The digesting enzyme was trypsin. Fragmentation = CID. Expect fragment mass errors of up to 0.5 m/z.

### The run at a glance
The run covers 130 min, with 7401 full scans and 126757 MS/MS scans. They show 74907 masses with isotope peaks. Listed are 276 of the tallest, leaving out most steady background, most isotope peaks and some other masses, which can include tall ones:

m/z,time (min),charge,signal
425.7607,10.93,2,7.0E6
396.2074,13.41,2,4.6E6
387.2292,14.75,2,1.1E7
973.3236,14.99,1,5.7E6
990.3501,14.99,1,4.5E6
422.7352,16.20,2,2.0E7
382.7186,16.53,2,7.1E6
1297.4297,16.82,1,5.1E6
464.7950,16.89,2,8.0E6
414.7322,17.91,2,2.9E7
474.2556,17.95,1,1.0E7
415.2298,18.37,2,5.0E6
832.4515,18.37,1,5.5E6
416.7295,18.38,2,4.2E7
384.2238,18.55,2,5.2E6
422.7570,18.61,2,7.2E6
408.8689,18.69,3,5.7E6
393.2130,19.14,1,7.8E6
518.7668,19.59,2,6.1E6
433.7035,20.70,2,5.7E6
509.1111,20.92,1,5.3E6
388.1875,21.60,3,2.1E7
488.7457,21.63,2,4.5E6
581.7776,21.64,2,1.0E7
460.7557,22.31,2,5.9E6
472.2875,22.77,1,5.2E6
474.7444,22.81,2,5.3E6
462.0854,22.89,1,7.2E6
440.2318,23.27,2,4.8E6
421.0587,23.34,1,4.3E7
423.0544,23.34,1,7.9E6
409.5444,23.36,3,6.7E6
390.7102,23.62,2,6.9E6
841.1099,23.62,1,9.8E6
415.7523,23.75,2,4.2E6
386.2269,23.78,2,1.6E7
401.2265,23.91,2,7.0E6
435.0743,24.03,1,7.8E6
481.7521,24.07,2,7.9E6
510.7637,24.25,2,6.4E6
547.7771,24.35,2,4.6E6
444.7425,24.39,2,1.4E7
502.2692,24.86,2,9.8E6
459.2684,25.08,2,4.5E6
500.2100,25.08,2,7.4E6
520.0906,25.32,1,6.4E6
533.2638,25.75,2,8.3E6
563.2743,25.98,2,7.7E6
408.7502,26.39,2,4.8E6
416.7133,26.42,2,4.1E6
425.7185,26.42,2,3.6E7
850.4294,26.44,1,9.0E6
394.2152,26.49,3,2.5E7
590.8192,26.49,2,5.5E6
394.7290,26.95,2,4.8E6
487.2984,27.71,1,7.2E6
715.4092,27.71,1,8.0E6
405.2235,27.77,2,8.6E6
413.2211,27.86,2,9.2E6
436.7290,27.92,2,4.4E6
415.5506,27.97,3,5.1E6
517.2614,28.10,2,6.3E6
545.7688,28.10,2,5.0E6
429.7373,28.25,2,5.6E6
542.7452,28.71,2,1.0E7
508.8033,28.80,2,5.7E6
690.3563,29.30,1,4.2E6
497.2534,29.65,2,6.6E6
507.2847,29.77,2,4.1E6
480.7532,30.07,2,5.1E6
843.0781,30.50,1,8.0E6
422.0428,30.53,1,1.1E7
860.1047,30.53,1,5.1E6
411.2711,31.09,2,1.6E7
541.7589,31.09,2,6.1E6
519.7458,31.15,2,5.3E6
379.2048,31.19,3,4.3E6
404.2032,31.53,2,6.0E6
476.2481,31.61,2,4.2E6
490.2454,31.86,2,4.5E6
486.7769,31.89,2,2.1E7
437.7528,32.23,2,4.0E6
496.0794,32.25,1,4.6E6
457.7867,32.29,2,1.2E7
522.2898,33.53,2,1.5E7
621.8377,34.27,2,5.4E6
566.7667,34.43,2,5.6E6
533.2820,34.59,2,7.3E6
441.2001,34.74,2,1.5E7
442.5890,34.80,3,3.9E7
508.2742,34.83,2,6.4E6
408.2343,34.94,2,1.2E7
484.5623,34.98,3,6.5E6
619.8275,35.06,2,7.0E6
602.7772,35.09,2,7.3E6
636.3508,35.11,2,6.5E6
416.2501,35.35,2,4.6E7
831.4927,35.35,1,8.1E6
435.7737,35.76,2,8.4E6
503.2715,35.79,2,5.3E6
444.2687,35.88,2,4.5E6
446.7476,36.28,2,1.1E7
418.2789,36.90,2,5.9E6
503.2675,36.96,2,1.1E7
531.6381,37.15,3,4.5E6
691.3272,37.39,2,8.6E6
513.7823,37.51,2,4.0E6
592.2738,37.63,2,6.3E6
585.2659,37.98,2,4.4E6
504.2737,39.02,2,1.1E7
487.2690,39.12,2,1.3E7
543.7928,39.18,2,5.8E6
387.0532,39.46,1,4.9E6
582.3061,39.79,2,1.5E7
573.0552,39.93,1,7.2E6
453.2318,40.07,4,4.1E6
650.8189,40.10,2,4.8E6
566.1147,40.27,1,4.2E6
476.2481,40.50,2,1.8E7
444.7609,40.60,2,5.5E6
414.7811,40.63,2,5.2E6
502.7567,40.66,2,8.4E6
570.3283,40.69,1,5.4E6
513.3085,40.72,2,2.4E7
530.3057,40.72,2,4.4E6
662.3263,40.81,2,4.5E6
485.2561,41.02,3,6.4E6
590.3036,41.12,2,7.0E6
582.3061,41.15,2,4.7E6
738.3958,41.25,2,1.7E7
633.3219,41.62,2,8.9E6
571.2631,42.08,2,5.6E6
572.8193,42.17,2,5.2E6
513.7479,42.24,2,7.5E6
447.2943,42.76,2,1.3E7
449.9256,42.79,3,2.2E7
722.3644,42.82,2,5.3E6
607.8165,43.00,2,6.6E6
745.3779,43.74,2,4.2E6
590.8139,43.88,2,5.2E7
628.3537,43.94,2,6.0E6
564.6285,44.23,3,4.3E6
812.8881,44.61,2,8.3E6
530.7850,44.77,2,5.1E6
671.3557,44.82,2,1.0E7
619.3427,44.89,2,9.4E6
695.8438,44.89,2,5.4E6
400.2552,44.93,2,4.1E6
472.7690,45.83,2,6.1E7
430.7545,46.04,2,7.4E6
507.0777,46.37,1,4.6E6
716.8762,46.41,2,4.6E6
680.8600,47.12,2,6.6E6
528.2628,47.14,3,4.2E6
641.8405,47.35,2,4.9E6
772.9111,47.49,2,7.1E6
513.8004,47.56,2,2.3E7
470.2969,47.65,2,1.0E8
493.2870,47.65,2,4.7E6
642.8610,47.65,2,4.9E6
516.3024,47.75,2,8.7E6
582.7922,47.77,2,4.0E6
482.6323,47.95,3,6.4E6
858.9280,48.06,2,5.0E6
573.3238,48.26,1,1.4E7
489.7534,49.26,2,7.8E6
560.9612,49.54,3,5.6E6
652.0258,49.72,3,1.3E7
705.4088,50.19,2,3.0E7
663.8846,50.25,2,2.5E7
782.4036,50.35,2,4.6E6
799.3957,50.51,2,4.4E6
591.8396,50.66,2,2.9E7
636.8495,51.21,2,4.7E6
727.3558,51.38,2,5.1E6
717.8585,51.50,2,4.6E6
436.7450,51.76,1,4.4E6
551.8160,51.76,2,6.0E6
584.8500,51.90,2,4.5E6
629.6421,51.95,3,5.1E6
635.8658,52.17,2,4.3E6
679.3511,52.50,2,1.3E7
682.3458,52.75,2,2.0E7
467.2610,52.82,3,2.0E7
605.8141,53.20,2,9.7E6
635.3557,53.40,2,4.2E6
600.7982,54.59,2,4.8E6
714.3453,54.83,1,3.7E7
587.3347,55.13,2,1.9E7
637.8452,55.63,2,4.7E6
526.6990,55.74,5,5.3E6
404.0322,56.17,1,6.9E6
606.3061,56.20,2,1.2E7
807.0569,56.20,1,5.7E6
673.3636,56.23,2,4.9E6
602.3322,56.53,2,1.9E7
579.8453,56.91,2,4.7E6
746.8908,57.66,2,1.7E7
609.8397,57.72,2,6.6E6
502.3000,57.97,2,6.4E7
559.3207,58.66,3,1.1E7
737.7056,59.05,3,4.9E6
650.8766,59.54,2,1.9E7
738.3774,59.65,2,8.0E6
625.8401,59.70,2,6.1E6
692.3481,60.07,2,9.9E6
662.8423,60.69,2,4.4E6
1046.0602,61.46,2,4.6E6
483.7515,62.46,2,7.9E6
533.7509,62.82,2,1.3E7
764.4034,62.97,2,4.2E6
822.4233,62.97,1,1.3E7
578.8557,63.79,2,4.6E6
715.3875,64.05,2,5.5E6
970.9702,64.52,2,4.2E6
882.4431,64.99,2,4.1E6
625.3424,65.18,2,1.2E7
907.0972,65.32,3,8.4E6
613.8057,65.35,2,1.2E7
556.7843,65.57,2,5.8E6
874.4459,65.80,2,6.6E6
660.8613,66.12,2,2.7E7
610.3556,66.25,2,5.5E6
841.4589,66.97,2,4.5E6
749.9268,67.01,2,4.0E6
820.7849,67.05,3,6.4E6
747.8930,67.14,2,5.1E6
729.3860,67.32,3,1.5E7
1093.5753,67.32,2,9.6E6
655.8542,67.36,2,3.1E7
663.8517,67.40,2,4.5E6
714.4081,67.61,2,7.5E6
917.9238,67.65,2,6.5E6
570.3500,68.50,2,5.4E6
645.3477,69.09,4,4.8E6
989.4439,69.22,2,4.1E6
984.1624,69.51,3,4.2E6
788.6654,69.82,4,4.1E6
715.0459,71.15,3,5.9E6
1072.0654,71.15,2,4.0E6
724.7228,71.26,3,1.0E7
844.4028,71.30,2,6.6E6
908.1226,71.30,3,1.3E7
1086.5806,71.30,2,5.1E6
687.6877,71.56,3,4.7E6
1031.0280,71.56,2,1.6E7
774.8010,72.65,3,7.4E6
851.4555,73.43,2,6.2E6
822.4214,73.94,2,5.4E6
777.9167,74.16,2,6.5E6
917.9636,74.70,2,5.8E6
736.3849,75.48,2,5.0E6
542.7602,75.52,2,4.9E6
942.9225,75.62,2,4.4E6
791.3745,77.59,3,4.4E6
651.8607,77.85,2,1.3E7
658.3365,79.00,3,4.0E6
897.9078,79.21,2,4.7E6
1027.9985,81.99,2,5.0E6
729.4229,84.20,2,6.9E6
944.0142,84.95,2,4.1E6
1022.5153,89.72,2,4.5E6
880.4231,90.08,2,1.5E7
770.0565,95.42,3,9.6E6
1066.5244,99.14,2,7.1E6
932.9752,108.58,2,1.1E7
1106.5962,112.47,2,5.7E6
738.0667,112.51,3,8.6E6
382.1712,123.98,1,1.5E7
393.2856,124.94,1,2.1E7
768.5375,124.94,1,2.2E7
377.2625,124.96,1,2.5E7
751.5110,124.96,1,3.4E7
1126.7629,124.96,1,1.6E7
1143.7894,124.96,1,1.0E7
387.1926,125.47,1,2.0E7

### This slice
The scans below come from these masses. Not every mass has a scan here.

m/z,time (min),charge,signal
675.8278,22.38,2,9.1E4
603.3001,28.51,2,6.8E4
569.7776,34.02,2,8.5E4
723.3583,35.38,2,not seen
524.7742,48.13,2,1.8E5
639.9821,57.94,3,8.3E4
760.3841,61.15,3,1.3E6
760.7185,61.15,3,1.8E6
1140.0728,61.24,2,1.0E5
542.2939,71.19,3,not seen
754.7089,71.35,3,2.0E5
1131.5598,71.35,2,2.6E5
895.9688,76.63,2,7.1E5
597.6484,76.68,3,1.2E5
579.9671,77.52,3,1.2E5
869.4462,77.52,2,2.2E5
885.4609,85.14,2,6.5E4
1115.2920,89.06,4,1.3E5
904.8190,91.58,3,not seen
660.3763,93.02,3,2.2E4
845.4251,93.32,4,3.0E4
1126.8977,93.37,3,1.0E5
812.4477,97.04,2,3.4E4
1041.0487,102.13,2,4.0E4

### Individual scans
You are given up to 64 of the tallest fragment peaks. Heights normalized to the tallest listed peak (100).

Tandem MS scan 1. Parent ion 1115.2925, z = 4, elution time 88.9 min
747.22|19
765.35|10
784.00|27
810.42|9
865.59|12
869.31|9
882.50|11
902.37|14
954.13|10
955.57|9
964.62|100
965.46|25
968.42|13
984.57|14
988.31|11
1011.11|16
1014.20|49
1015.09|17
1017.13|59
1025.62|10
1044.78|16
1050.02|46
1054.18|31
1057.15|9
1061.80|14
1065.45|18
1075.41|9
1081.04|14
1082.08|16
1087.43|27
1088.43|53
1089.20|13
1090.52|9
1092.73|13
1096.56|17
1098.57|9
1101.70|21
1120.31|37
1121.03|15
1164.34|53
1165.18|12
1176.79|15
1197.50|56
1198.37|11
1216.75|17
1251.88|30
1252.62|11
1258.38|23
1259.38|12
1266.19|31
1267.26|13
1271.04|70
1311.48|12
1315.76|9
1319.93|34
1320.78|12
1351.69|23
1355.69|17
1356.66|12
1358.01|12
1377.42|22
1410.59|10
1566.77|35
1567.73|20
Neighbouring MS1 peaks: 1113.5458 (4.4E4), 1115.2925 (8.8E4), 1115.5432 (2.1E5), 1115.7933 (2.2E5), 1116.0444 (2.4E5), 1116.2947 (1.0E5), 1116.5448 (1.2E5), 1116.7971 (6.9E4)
Shortlist:
  ISEGDFGYVLDDVPHLADYLPDVPTYPNPLQDHPAYSTVK 0.50
  ISEGDFGYVLDDVPHLADYIPDVPTYPNPLQDHPAYSTVK 0.50
Fragment matches for the leading candidate: y7 = 765.35, y8 = 902.37, y9 = 1017.13, y11 = 1258.38, y12 = 1355.69, y14 = 1566.77, y20++ = 1120.31, y21++ = 1176.79, y23++ = 1315.76, y26+++ = 984.57, y28+++ = 1050.02, y29+++ = 1088.43, y31+++ = 1164.34, y32+++ = 1197.50, y36+++ = 1358.01, b8 = 869.31, b9 = 968.42, b12 = 1311.48, b13 = 1410.59, b19++ = 1054.18, b22++ = 1216.75, b23++ = 1266.19, y7-H2O or y20+++ = 747.22, y11 isotope = 1259.38, y12 isotope = 1356.66, y14 isotope = 1567.73

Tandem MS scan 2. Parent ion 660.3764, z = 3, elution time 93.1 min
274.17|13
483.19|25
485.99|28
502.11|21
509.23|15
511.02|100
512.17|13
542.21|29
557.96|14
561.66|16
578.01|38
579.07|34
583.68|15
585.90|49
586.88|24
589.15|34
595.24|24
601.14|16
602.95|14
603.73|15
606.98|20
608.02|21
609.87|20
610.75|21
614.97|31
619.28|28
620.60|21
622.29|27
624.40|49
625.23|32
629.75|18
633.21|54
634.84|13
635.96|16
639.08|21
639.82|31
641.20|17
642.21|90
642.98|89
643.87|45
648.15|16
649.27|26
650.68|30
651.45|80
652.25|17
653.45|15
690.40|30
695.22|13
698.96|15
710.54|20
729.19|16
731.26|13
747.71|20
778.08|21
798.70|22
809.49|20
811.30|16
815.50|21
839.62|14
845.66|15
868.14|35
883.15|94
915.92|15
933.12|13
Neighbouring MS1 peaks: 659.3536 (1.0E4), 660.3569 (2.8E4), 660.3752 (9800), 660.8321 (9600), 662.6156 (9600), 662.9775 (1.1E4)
Shortlist:
  LTPSALLLSILQQDPDVR 0.55
Fragment matches: y2 = 274.17, y5 = 601.14, y6 = 729.19, y9++ = 542.21, y10++ = 585.90, y11++ = 642.21, y12++ = 698.96, y16++ = 883.15, b8 = 809.49, b14++ = 747.71

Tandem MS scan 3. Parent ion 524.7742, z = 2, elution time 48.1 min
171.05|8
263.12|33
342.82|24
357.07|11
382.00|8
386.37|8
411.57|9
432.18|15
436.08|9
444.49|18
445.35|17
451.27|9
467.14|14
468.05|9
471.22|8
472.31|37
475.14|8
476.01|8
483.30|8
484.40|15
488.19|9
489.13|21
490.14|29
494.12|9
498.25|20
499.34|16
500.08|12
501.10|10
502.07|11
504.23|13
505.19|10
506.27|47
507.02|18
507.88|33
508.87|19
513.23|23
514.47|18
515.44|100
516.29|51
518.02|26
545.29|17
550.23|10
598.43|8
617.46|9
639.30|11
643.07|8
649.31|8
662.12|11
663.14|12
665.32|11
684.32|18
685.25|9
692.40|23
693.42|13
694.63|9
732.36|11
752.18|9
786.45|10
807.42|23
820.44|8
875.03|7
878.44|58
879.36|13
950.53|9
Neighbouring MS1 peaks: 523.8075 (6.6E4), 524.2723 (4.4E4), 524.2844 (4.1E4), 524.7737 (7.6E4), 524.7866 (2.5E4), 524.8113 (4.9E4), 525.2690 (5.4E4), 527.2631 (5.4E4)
Shortlist:
  VAADFLDAAR 0.99
Fragment matches: y4 = 432.18, y5 = 545.29, y6 = 692.40, y7 = 807.42, y8 = 878.44, y9++ = 475.14, b2 = 171.05, b4 = 357.07, b5 = 504.23, b6 = 617.46, b7 = 732.36, p-H2O++ = 515.44, y6 isotope = 693.42, y8 isotope = 879.36

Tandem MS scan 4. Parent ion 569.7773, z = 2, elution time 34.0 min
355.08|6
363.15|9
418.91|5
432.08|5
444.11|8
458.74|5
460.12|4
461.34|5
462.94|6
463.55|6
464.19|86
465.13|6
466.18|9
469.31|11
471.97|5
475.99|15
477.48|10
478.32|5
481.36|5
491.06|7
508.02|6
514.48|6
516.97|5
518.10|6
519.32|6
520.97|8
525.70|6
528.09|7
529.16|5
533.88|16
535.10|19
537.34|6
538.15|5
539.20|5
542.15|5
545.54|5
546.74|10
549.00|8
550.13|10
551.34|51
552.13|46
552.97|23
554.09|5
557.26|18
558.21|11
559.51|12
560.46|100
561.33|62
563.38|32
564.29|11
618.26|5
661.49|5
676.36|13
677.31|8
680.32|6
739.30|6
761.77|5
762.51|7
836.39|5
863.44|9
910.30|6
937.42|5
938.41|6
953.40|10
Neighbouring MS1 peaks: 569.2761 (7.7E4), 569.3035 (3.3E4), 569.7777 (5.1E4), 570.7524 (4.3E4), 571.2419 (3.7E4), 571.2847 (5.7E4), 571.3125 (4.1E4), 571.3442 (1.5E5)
Shortlist:
  EATC[+57.0215]LSLTDK picked at isotope +1 0.99
Fragment matches: y3 = 363.15, y5 = 563.38, y6 = 676.36, y7 = 836.39, y8 = 937.42, y8++ = 469.31, b4-H2O = 444.11, b5-H2O = 557.26, p-H2O++ = 560.46, y5 isotope = 564.29

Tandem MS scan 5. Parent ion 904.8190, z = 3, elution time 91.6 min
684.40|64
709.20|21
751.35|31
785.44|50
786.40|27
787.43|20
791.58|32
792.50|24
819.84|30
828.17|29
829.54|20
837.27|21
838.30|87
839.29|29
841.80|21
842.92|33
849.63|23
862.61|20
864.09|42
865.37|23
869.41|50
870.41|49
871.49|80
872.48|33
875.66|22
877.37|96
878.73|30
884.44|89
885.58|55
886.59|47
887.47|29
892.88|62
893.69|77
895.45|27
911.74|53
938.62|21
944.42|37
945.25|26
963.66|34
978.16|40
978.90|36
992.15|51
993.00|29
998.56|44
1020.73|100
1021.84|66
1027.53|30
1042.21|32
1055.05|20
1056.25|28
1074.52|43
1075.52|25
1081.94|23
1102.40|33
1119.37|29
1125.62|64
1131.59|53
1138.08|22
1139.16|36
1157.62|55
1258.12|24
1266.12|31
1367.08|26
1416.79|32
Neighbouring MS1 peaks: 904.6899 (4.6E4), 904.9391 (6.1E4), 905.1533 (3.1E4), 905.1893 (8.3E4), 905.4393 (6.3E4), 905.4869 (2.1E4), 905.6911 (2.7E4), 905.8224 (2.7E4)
Shortlist:
  TAIGVLGDLADTLGVNAGPLINQSTSSK 0.60
Fragment matches: y7 = 751.35, y10 = 1074.52, y11 = 1131.59, b17++ = 791.58, b18++ = 819.84, y10 isotope = 1075.52

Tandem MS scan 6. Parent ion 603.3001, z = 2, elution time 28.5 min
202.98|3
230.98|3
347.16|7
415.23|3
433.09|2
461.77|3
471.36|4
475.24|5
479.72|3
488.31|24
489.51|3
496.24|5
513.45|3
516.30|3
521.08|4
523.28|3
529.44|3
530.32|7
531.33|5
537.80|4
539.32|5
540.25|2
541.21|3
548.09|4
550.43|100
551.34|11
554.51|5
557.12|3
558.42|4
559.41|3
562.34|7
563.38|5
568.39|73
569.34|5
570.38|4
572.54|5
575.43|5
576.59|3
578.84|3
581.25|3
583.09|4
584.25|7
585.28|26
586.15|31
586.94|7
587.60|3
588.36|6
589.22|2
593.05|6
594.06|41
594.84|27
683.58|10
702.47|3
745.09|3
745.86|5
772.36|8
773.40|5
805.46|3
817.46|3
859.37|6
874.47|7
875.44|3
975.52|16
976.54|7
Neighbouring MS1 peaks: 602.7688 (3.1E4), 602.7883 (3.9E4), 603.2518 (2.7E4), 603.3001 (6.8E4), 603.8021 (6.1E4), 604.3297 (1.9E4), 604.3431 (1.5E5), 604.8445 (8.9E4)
Shortlist:
  MVTGDNLQTAR 0.99
Fragment matches: y3 = 347.16, y4 = 475.24, y5 = 588.36, y6 = 702.47, y7 = 817.46, y8 = 874.47, y9 = 975.52, y9++ = 488.31, b8 = 859.37, p-H2O++ = 594.06, y5 isotope = 589.22, y8 isotope = 875.44, y9 isotope = 976.54

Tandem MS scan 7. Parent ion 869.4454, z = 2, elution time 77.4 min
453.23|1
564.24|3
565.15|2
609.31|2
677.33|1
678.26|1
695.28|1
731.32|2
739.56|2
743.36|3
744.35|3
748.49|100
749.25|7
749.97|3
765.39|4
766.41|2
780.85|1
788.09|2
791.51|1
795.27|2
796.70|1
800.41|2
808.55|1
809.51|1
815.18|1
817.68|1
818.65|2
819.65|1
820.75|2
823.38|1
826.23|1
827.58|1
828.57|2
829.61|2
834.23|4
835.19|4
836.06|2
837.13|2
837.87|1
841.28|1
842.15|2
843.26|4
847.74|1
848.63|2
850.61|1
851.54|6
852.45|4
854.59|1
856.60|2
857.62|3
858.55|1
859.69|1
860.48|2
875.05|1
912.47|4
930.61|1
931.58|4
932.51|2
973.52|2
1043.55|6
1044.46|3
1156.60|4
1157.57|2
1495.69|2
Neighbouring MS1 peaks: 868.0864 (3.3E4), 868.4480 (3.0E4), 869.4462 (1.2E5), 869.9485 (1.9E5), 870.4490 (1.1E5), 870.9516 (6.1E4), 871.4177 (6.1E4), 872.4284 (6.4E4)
Shortlist:
  EIPGNAIMFGVYEAVK 0.90
Fragment matches: y7 = 765.39, y8 = 912.47, y9 = 1043.55, y10 = 1156.60, y14 = 1495.69, y14++ = 748.49, b6-H2O = 564.24, y7 isotope = 766.41, y9 isotope = 1044.46, y10 isotope = 1157.57

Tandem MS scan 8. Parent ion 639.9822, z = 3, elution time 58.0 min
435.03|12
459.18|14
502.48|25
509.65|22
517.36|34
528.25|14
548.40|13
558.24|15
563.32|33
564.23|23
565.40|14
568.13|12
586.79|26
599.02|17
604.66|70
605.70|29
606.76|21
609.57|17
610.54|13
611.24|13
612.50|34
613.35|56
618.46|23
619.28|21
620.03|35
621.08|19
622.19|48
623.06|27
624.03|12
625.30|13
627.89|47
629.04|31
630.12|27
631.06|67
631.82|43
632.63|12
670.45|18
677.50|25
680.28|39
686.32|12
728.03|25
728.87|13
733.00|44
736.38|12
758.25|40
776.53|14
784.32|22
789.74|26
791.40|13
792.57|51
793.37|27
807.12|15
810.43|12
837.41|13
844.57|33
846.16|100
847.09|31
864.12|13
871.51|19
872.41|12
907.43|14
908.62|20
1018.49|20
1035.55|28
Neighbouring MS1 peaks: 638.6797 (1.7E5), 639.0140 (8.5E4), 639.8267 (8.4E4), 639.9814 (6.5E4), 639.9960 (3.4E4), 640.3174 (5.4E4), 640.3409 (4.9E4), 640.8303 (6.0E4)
Shortlist:
  LNAMRPEIEAINMEMR 0.99
Fragment matches: y3 = 435.03, y5 = 680.28, y10++ = 618.46, y13++ = 810.43, y14++ = 846.16, b10++ = 563.32, b11++ = 620.03, b14++ = 807.12

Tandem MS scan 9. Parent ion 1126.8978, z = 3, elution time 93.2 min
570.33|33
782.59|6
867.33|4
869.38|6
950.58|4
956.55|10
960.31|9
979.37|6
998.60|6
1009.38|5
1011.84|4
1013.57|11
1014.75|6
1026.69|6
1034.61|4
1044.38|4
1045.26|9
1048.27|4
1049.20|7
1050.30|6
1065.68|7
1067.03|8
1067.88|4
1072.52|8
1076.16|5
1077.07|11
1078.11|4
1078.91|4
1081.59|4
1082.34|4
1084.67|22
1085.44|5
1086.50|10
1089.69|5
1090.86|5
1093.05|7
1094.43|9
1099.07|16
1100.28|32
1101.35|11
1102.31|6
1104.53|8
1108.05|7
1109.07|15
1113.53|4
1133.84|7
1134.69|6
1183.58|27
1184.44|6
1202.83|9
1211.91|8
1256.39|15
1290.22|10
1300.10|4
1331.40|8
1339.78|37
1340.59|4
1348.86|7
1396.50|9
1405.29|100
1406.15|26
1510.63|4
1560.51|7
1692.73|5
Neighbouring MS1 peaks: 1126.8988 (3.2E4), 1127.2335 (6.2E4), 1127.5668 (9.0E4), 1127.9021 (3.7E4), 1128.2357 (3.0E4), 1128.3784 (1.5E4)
Shortlist:
  [+42.0106]-ADDHYSSAASAPSPAAAAAAEAAAVVGSSVIPIVNK 0.90
Fragment matches: y5 = 570.33, y7 = 782.59, y9 = 956.55, y10 = 1013.57, b9 = 960.31, b24++ = 1084.67, b26++ = 1183.58, b27++ = 1211.91, b31++ = 1405.29, b11-H2O = 1100.28, b29-H2O++ = 1290.22, b30-H2O++ = 1339.78, y10 isotope = 1014.75, b11-H2O isotope = 1101.35

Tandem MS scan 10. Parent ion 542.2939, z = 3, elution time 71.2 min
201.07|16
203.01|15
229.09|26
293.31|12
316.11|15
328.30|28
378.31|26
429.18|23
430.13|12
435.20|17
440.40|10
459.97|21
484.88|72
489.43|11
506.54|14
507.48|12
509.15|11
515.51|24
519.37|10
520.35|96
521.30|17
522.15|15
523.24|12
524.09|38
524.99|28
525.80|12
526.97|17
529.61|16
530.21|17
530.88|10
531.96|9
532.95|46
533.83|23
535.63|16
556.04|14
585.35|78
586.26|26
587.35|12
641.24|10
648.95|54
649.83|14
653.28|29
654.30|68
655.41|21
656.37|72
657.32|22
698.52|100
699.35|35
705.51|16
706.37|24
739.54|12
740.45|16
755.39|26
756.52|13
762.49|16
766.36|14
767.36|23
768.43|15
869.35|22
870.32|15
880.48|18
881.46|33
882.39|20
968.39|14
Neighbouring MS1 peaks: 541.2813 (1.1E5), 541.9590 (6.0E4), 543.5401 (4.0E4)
Shortlist:
  DLVGSAYYVAPEVLK picked at isotope +1 0.90
Fragment matches: y5 = 585.35, y5++ = 293.31, y6 = 656.37, y7++ = 378.31, y8++ = 459.97, y12++ = 648.95, y13++ = 698.52, b2 = 229.09, b7 = 706.37, b8 = 869.35, b8++ = 435.20, b9 = 968.39, b9++ = 484.88, b10++ = 520.35, b14++ = 739.54, a2 = 201.07, y7 or y14++ = 755.39, y5 isotope = 586.26, y6 isotope = 657.32, b8 isotope = 870.32

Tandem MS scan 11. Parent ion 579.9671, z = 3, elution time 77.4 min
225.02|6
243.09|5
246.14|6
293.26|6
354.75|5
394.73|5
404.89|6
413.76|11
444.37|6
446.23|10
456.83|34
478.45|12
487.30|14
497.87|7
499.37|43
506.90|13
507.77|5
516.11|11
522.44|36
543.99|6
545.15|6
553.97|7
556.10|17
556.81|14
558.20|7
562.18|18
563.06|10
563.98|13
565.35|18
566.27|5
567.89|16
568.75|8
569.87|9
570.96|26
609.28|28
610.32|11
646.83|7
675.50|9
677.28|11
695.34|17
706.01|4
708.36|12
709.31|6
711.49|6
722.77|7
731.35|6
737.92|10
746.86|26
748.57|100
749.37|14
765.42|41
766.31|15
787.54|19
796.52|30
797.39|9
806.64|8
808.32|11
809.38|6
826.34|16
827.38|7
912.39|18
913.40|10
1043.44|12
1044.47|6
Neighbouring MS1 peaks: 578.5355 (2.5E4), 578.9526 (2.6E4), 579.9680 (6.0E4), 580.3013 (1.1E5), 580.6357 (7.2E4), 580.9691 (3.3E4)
The same neutral mass as scan 7, at another charge and at about the same time. The peaks in common include that scan's y7, y8, y9 and y14++.
Shortlist:
  EIPGNAIMFGVYEAVK 0.99
Fragment matches: y2 = 246.14, y4 = 446.23, y5 = 609.28, y6 = 708.36, y6++ = 354.75, y7 = 765.42, y8 = 912.39, y8++ = 456.83, y9 = 1043.44, y9++ = 522.44, y14++ = 748.57, b2 = 243.09, b7 = 695.34, b8 = 826.34, b8++ = 413.76, b9++ = 487.30, b11++ = 565.35, b12++ = 646.83, b13++ = 711.49, b14++ = 746.86, y10-H2O++ = 569.87, b2-H2O = 225.02, b7-H2O = 677.28, b8-H2O = 808.32, b9-H2O++ = 478.45, b10-H2O++ = 506.90, b14-H2O++ = 737.92, b15-H2O++ = 787.54, y5 isotope = 610.32, y6 isotope = 709.31, y7 isotope = 766.31, b8 isotope = 827.38, y8 isotope = 913.40, y9 isotope = 1044.47

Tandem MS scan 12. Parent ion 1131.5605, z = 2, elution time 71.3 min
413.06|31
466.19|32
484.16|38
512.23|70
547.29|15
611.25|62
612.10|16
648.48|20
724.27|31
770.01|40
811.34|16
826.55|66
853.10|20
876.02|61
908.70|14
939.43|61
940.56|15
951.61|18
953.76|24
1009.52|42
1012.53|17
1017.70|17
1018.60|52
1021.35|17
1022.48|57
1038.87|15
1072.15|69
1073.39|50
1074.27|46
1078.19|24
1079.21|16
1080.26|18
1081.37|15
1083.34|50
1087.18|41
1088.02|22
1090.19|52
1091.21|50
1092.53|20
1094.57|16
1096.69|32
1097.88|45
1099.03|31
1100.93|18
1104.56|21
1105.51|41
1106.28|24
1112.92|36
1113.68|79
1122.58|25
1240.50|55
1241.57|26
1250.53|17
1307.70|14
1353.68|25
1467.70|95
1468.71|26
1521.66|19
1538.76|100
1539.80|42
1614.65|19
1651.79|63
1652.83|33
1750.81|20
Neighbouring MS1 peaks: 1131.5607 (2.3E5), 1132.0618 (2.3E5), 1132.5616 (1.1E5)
Shortlist:
  [-17.0265]-QDEGVVIANLDADKYTSLAEK 0.99
Fragment matches: y5 = 547.29, y6 = 648.48, y7 = 811.34, y8 = 939.43, y11 = 1240.50, y12 = 1353.68, y13 = 1467.70, y14 = 1538.76, y14++ = 770.01, y15 = 1651.79, y15++ = 826.55, y16 = 1750.81, y16++ = 876.02, y19++ = 1018.60, b4 = 413.06, b5 = 512.23, b6 = 611.25, b7 = 724.27, b10 = 1022.48, b15 = 1614.65, y14-NH3 = 1521.66, a5 = 484.16, p-H2O++ = 1122.58, b6 isotope = 612.10, y8 isotope = 940.56, y11 isotope = 1241.57, y13 isotope = 1468.71, y14 isotope = 1539.80, y15 isotope = 1652.83

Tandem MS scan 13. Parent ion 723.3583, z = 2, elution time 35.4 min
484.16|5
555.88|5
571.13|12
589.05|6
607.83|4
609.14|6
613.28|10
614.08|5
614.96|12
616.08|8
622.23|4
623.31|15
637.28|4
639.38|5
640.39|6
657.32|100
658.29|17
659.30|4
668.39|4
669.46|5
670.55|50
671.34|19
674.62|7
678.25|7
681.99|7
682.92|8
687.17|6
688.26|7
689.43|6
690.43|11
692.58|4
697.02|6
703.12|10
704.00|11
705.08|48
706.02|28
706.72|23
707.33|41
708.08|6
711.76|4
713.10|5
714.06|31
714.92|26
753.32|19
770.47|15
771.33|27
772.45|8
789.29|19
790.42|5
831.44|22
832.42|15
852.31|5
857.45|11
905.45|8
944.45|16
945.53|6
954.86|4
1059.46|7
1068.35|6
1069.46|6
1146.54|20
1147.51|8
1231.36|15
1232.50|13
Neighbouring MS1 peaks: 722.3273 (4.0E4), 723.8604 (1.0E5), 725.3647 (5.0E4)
Shortlist:
  EAVSDSSLPEGGVAK 0.99
Fragment matches: y7 = 657.32, y8 = 770.47, y9 = 857.45, y10 = 944.45, y11 = 1059.46, y12 = 1146.54, y13++ = 623.31, b8 = 789.29, y7-H2O = 639.38, y7-NH3 = 640.39, y8-NH3 = 753.32, b5-H2O = 484.16, b6-H2O = 571.13, b8-H2O = 771.33, p-H2O++ = 714.06, y7 isotope = 658.29, b8-H2O isotope = 772.45, b8 isotope = 790.42, y10 isotope = 945.53, y12 isotope = 1147.51

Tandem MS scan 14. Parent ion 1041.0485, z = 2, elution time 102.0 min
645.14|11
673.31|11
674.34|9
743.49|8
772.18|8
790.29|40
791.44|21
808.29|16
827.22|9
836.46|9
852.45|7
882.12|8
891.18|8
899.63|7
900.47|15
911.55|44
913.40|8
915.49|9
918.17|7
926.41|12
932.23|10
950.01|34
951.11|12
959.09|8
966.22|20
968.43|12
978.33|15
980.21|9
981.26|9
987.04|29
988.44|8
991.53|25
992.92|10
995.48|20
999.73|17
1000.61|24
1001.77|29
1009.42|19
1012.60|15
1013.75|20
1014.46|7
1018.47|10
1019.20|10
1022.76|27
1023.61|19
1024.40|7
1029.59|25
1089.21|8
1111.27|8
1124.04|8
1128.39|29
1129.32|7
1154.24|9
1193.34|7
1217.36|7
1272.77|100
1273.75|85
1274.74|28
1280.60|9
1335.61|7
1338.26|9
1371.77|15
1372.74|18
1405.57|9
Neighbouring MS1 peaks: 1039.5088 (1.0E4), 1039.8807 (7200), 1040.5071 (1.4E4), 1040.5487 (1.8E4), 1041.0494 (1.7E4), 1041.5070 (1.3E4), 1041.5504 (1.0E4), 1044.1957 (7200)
Shortlist:
  EGGC[+57.0215]GTFVPLFLNLITSVR picked at isotope +1 0.55
Fragment matches: y8 = 915.49, y11 = 1272.77, y12 = 1371.77, b8 = 808.29, b10 = 1018.47, b8-H2O = 790.29, b8-H2O isotope = 791.44, y11 isotope = 1273.75

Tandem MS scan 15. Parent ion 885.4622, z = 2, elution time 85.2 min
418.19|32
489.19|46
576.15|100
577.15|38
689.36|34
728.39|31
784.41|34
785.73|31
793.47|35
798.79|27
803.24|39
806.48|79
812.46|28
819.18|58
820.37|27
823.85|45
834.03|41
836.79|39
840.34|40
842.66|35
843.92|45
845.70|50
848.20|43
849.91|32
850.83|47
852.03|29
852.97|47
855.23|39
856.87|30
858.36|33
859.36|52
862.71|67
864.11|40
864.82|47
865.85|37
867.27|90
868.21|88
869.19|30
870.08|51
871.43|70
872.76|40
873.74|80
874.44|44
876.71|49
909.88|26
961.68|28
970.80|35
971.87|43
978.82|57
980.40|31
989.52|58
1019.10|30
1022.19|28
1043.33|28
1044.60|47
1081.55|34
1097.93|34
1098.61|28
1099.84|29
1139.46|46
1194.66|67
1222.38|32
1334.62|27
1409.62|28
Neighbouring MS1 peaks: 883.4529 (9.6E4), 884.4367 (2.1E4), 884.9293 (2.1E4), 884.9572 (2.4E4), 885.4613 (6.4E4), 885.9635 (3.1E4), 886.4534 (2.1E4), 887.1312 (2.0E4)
Shortlist:
  SAPEELVQQVLSAGWR 0.90
Fragment matches: y3 = 418.19, y4 = 489.19, y5 = 576.15, y6 = 689.36, y9 = 1044.60, y14++ = 806.48, b10 = 1081.55, b11 = 1194.66, b14 = 1409.62, b13-H2O = 1334.62, p-H2O++ = 876.71, y5 isotope = 577.15

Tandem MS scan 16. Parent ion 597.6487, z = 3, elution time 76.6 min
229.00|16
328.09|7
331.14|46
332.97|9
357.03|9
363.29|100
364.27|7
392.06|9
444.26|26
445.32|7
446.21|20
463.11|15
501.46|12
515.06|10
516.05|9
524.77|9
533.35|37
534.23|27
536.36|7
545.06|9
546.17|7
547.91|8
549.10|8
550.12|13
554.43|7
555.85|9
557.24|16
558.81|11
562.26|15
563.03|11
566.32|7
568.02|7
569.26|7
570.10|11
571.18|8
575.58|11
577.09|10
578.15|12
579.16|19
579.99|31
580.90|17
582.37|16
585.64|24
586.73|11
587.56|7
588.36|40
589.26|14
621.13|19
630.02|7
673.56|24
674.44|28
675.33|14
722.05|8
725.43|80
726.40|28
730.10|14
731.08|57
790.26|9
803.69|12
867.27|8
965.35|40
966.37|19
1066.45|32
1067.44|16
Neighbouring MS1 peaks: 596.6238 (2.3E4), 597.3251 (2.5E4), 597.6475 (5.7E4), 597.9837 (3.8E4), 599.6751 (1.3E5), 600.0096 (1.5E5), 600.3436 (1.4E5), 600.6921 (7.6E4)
Shortlist:
  ANFLSAADFEPALIPSK 0.99
Fragment matches: y3 = 331.14, y4 = 444.26, y5 = 557.24, y7 = 725.43, y7++ = 363.29, y9++ = 501.46, y10++ = 558.81, y12++ = 630.02, y13++ = 673.56, y14++ = 730.10, y15++ = 803.69, b4 = 446.21, b5 = 533.35, b8 = 790.26, b10 = 1066.45, b11++ = 582.37, b13++ = 674.44, b14++ = 731.08, b10-H2O++ = 524.77, b14-H2O++ = 722.05, y4 isotope = 445.32, y7 isotope = 726.40, b10 isotope = 1067.44

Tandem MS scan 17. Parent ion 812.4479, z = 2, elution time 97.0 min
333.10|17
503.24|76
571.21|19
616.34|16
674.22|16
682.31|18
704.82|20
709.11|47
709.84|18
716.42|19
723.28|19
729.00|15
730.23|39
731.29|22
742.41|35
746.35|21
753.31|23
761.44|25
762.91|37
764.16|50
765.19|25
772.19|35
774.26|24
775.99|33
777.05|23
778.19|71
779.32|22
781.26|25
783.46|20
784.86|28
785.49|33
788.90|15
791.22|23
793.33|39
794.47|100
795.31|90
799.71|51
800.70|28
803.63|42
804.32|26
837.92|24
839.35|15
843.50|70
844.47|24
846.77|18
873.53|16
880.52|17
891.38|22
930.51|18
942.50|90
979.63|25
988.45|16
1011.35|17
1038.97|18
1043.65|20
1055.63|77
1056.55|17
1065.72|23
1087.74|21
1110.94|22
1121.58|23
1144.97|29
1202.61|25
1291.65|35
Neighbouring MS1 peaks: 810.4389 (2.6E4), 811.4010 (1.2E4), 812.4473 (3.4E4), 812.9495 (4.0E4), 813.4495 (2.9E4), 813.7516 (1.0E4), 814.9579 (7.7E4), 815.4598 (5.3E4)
Shortlist:
  YSGNFLVNLLGIWK 0.99
Fragment matches: y2 = 333.10, y4 = 503.24, y5 = 616.34, y7 = 843.50, y8 = 942.50, y9 = 1055.63, y10 = 1202.61, b6 = 682.31, b7 = 781.26, b10 = 1121.58, b12 = 1291.65, a7 = 753.31, p-H2O++ = 803.63, y7 isotope = 844.47, y9 isotope = 1056.55

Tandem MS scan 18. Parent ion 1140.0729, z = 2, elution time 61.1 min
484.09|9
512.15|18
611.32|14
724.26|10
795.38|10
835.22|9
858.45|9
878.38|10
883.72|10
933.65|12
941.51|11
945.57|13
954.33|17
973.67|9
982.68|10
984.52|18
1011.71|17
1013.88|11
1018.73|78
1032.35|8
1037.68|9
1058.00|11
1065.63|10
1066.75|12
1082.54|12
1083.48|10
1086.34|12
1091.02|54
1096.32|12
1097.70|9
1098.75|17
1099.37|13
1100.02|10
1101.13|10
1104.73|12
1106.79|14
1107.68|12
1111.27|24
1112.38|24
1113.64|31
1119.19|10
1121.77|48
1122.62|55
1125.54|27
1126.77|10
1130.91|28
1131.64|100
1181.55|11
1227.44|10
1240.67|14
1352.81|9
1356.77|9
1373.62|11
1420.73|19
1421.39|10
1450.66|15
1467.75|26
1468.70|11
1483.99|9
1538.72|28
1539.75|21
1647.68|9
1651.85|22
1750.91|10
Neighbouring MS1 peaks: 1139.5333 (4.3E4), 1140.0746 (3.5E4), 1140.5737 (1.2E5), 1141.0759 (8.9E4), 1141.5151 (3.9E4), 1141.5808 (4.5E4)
Relative to scan 12, the neutral mass is about 17.02 Da heavier. Shared peaks include that scan's y11, y13, y14, y15, y16 and y19++.
Shortlist:
  QDEGVVIANLDADKYTSLAEK 0.99
Fragment matches: y10 = 1125.54, y11 = 1240.67, y13 = 1467.75, y14 = 1538.72, y15 = 1651.85, y16 = 1750.91, y19++ = 1018.73, b5-NH3 = 512.15, b6-NH3 = 611.32, b7-NH3 = 724.26, b8-NH3 = 795.38, b14-H2O or y13-NH3 = 1450.66, y14 isotope = 1539.75

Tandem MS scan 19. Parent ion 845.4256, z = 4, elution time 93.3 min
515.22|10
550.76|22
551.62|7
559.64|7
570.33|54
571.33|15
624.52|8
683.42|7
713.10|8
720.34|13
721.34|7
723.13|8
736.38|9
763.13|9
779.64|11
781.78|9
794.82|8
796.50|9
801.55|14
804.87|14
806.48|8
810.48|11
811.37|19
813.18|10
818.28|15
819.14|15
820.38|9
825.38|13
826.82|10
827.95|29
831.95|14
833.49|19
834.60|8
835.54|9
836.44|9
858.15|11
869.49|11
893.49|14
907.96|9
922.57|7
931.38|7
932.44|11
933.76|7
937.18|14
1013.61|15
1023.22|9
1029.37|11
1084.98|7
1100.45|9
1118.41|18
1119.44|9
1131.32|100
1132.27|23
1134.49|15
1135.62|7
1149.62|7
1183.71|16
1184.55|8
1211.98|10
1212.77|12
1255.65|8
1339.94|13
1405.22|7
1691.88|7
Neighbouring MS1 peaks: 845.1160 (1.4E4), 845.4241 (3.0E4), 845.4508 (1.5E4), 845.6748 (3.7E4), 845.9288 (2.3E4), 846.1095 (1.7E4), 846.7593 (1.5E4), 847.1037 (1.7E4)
Same neutral mass as scan 9, at another charge and at about the same time. Shared peaks include scan 9's b26++, b31++ and y5.
Shortlist:
  [+42.0106]-ADDHYSSAASAPSPAAAAAAEAAAVVGSSVIPIVNK 0.90
Fragment matches: y5 = 570.33, y6 = 683.42, y8 = 869.49, y17++ = 813.18, y25++ = 1131.32, b7 = 818.28, b11 = 1118.41, b11++ = 559.64, b25++ = 1134.49, b26++ = 1183.71, b28++ = 1255.65, b31++ = 1405.22, b10-H2O = 1029.37, b11-H2O = 1100.45, b18-H2O++ = 833.49, y10 or b22++ = 1013.61, b27++ or y12 = 1211.98, y5 isotope = 571.33, b11 isotope = 1119.44

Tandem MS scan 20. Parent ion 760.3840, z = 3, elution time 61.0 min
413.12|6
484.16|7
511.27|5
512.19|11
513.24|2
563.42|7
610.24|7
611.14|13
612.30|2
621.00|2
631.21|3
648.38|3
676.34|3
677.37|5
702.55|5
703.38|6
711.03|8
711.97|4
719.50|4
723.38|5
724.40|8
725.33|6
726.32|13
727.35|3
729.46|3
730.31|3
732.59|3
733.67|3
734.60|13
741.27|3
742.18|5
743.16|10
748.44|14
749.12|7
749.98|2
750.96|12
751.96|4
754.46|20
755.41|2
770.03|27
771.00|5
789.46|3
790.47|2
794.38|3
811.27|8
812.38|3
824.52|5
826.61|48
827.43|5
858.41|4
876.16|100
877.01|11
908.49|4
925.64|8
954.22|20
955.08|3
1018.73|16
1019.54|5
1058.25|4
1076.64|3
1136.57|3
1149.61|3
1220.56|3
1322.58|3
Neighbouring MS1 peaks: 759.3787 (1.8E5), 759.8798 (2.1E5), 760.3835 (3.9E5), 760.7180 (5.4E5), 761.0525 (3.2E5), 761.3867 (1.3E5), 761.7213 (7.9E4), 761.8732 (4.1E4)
Relative to scan 12, the neutral mass is about 17.02 Da heavier. The peaks in common include that scan's y6, y14++, y15++, y16++ and y19++. Moved by the same mass: that scan's b7 to 741.27.
Shortlist:
  QDEGVVIANLDADKYTSLAEK 0.99
Fragment matches: y6 = 648.38, y10++ = 563.42, y11++ = 621.00, y12++ = 677.37, y13++ = 734.60, y14++ = 770.03, y15++ = 826.61, y16++ = 876.16, y17++ = 925.64, y18++ = 954.22, y19++ = 1018.73, b7 = 741.27, b4-NH3 = 413.12, b5-NH3 = 512.19, b6-H2O = 610.24, b6-NH3 = 611.14, b7-H2O = 723.38, b7-NH3 = 724.40, b9-H2O = 908.49, b11-H2O = 1136.57, p-H2O+++ = 754.46, b5-NH3 isotope = 513.24, b6-NH3 isotope = 612.30

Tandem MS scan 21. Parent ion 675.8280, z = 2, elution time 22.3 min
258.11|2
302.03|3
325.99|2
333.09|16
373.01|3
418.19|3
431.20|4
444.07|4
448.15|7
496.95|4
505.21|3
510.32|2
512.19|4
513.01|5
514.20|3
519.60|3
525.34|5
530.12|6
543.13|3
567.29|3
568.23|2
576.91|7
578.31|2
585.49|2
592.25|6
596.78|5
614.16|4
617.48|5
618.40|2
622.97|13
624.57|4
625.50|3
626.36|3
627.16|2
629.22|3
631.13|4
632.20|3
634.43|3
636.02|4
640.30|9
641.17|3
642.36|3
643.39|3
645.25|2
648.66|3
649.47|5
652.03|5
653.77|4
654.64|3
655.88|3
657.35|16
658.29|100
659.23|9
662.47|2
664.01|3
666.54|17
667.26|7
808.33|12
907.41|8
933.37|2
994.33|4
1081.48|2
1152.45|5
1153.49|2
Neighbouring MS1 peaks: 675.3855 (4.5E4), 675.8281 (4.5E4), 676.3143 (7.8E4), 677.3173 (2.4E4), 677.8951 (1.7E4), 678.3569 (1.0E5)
Shortlist:
  VVASSVESSSDAGR 0.99
Fragment matches: y4 = 418.19, y5 = 505.21, y6 = 592.25, y8 = 808.33, y9 = 907.41, y11 = 1081.48, y12 = 1152.45, b10 = 933.37, b6-H2O = 525.34, p-H2O++ = 666.54, y12 isotope = 1153.49

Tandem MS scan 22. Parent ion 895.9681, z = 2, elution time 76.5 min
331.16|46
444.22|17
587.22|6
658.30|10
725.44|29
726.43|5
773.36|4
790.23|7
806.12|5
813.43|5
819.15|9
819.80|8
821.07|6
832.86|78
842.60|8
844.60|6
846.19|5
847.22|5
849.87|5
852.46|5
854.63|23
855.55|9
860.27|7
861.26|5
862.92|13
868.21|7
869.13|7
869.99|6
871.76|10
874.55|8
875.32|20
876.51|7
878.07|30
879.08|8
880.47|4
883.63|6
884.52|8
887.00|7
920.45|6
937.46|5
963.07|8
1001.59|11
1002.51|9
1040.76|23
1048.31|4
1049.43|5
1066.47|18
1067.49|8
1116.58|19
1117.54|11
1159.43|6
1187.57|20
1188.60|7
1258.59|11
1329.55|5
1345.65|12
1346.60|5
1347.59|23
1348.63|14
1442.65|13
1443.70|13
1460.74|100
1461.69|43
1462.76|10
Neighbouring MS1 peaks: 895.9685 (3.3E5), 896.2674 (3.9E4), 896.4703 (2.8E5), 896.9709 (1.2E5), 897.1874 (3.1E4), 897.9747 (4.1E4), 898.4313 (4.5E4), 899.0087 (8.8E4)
The same neutral mass as scan 16, at another charge and at about the same time. Shared peaks include that scan's b8, b10, y3, y4 and y7.
Shortlist:
  ANFLSAADFEPALIPSK 0.99
Fragment matches: y3 = 331.16, y4 = 444.22, y7 = 725.44, y8 = 854.63, y9 = 1001.59, y10 = 1116.58, y11 = 1187.57, y12 = 1258.59, y13 = 1345.65, b8 = 790.23, b9 = 937.46, b10 = 1066.47, b13 = 1347.59, b14 = 1460.74, b6-NH3 = 587.22, b7-NH3 = 658.30, b8-NH3 = 773.36, b9-NH3 = 920.45, b10-NH3 = 1049.43, b13-H2O = 1329.55, b14-H2O = 1442.65, p-H2O++ = 887.00, y7 isotope = 726.43, y8 isotope = 855.55, y9 isotope = 1002.51, b10 isotope = 1067.49, y10 isotope = 1117.54, y11 isotope = 1188.60, y13 isotope = 1346.60, b13 isotope = 1348.63, b14 isotope = 1461.69

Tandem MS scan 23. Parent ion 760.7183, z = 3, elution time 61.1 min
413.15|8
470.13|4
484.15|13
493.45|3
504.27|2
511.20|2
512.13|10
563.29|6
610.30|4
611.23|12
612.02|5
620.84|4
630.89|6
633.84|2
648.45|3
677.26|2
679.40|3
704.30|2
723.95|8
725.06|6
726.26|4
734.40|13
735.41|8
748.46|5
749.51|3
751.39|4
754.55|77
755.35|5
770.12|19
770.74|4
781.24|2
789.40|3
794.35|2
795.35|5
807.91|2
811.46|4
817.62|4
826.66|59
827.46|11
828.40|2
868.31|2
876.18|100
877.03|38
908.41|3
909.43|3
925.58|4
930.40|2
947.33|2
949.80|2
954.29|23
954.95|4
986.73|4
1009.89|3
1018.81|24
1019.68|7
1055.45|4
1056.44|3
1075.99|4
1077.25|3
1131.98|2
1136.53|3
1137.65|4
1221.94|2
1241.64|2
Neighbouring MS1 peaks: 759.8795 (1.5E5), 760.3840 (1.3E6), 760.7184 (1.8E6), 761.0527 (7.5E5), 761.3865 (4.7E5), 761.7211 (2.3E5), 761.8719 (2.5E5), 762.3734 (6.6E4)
Shortlist:
  QDEGVVIANLDADKYTSLAEK picked at isotope +1 0.99
Fragment matches: y6 = 648.45, y7 = 811.46, y10++ = 563.29, y11++ = 620.84, y13++ = 734.40, y14++ = 770.12, y15++ = 826.66, y16++ = 876.18, y17++ = 925.58, y18++ = 954.29, y19++ = 1018.81, y13-H2O+++ = 484.15, b4-NH3 = 413.15, b5-NH3 = 512.13, b6-H2O = 610.30, b6-NH3 = 611.23, b8-NH3 = 795.35, b9-H2O = 908.41, b9-NH3 = 909.43, p-H2O+++ = 754.55

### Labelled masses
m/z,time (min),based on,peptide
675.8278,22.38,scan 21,VVASSVESSSDAGR
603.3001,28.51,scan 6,MVTGDNLQTAR
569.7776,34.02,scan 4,EATC[+57.0215]LSLTDK picked at isotope +1
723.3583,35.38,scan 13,EAVSDSSLPEGGVAK
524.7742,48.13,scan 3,VAADFLDAAR
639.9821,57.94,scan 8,LNAMRPEIEAINMEMR
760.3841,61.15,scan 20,QDEGVVIANLDADKYTSLAEK
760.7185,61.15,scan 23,QDEGVVIANLDADKYTSLAEK picked at isotope +1
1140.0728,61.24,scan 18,QDEGVVIANLDADKYTSLAEK
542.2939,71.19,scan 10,DLVGSAYYVAPEVLK picked at isotope +1
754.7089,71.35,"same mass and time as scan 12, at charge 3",[-17.0265]-QDEGVVIANLDADKYTSLAEK
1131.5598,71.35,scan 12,[-17.0265]-QDEGVVIANLDADKYTSLAEK
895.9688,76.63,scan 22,ANFLSAADFEPALIPSK
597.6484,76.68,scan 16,ANFLSAADFEPALIPSK
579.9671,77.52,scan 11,EIPGNAIMFGVYEAVK
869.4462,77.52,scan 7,EIPGNAIMFGVYEAVK
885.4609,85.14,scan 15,SAPEELVQQVLSAGWR
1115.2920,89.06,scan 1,ISEGDFGYVLDDVPHLADYLPDVPTYPNPLQDHPAYSTVK (I or L uncertain)
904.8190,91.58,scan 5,TAIGVLGDLADTLGVNAGPLINQSTSSK (uncertain)
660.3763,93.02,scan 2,LTPSALLLSILQQDPDVR (uncertain)
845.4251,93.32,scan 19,[+42.0106]-ADDHYSSAASAPSPAAAAAAEAAAVVGSSVIPIVNK
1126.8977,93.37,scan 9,[+42.0106]-ADDHYSSAASAPSPAAAAAAEAAAVVGSSVIPIVNK
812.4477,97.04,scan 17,YSGNFLVNLLGIWK
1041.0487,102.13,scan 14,EGGC[+57.0215]GTFVPLFLNLITSVR picked at isotope +1 (uncertain)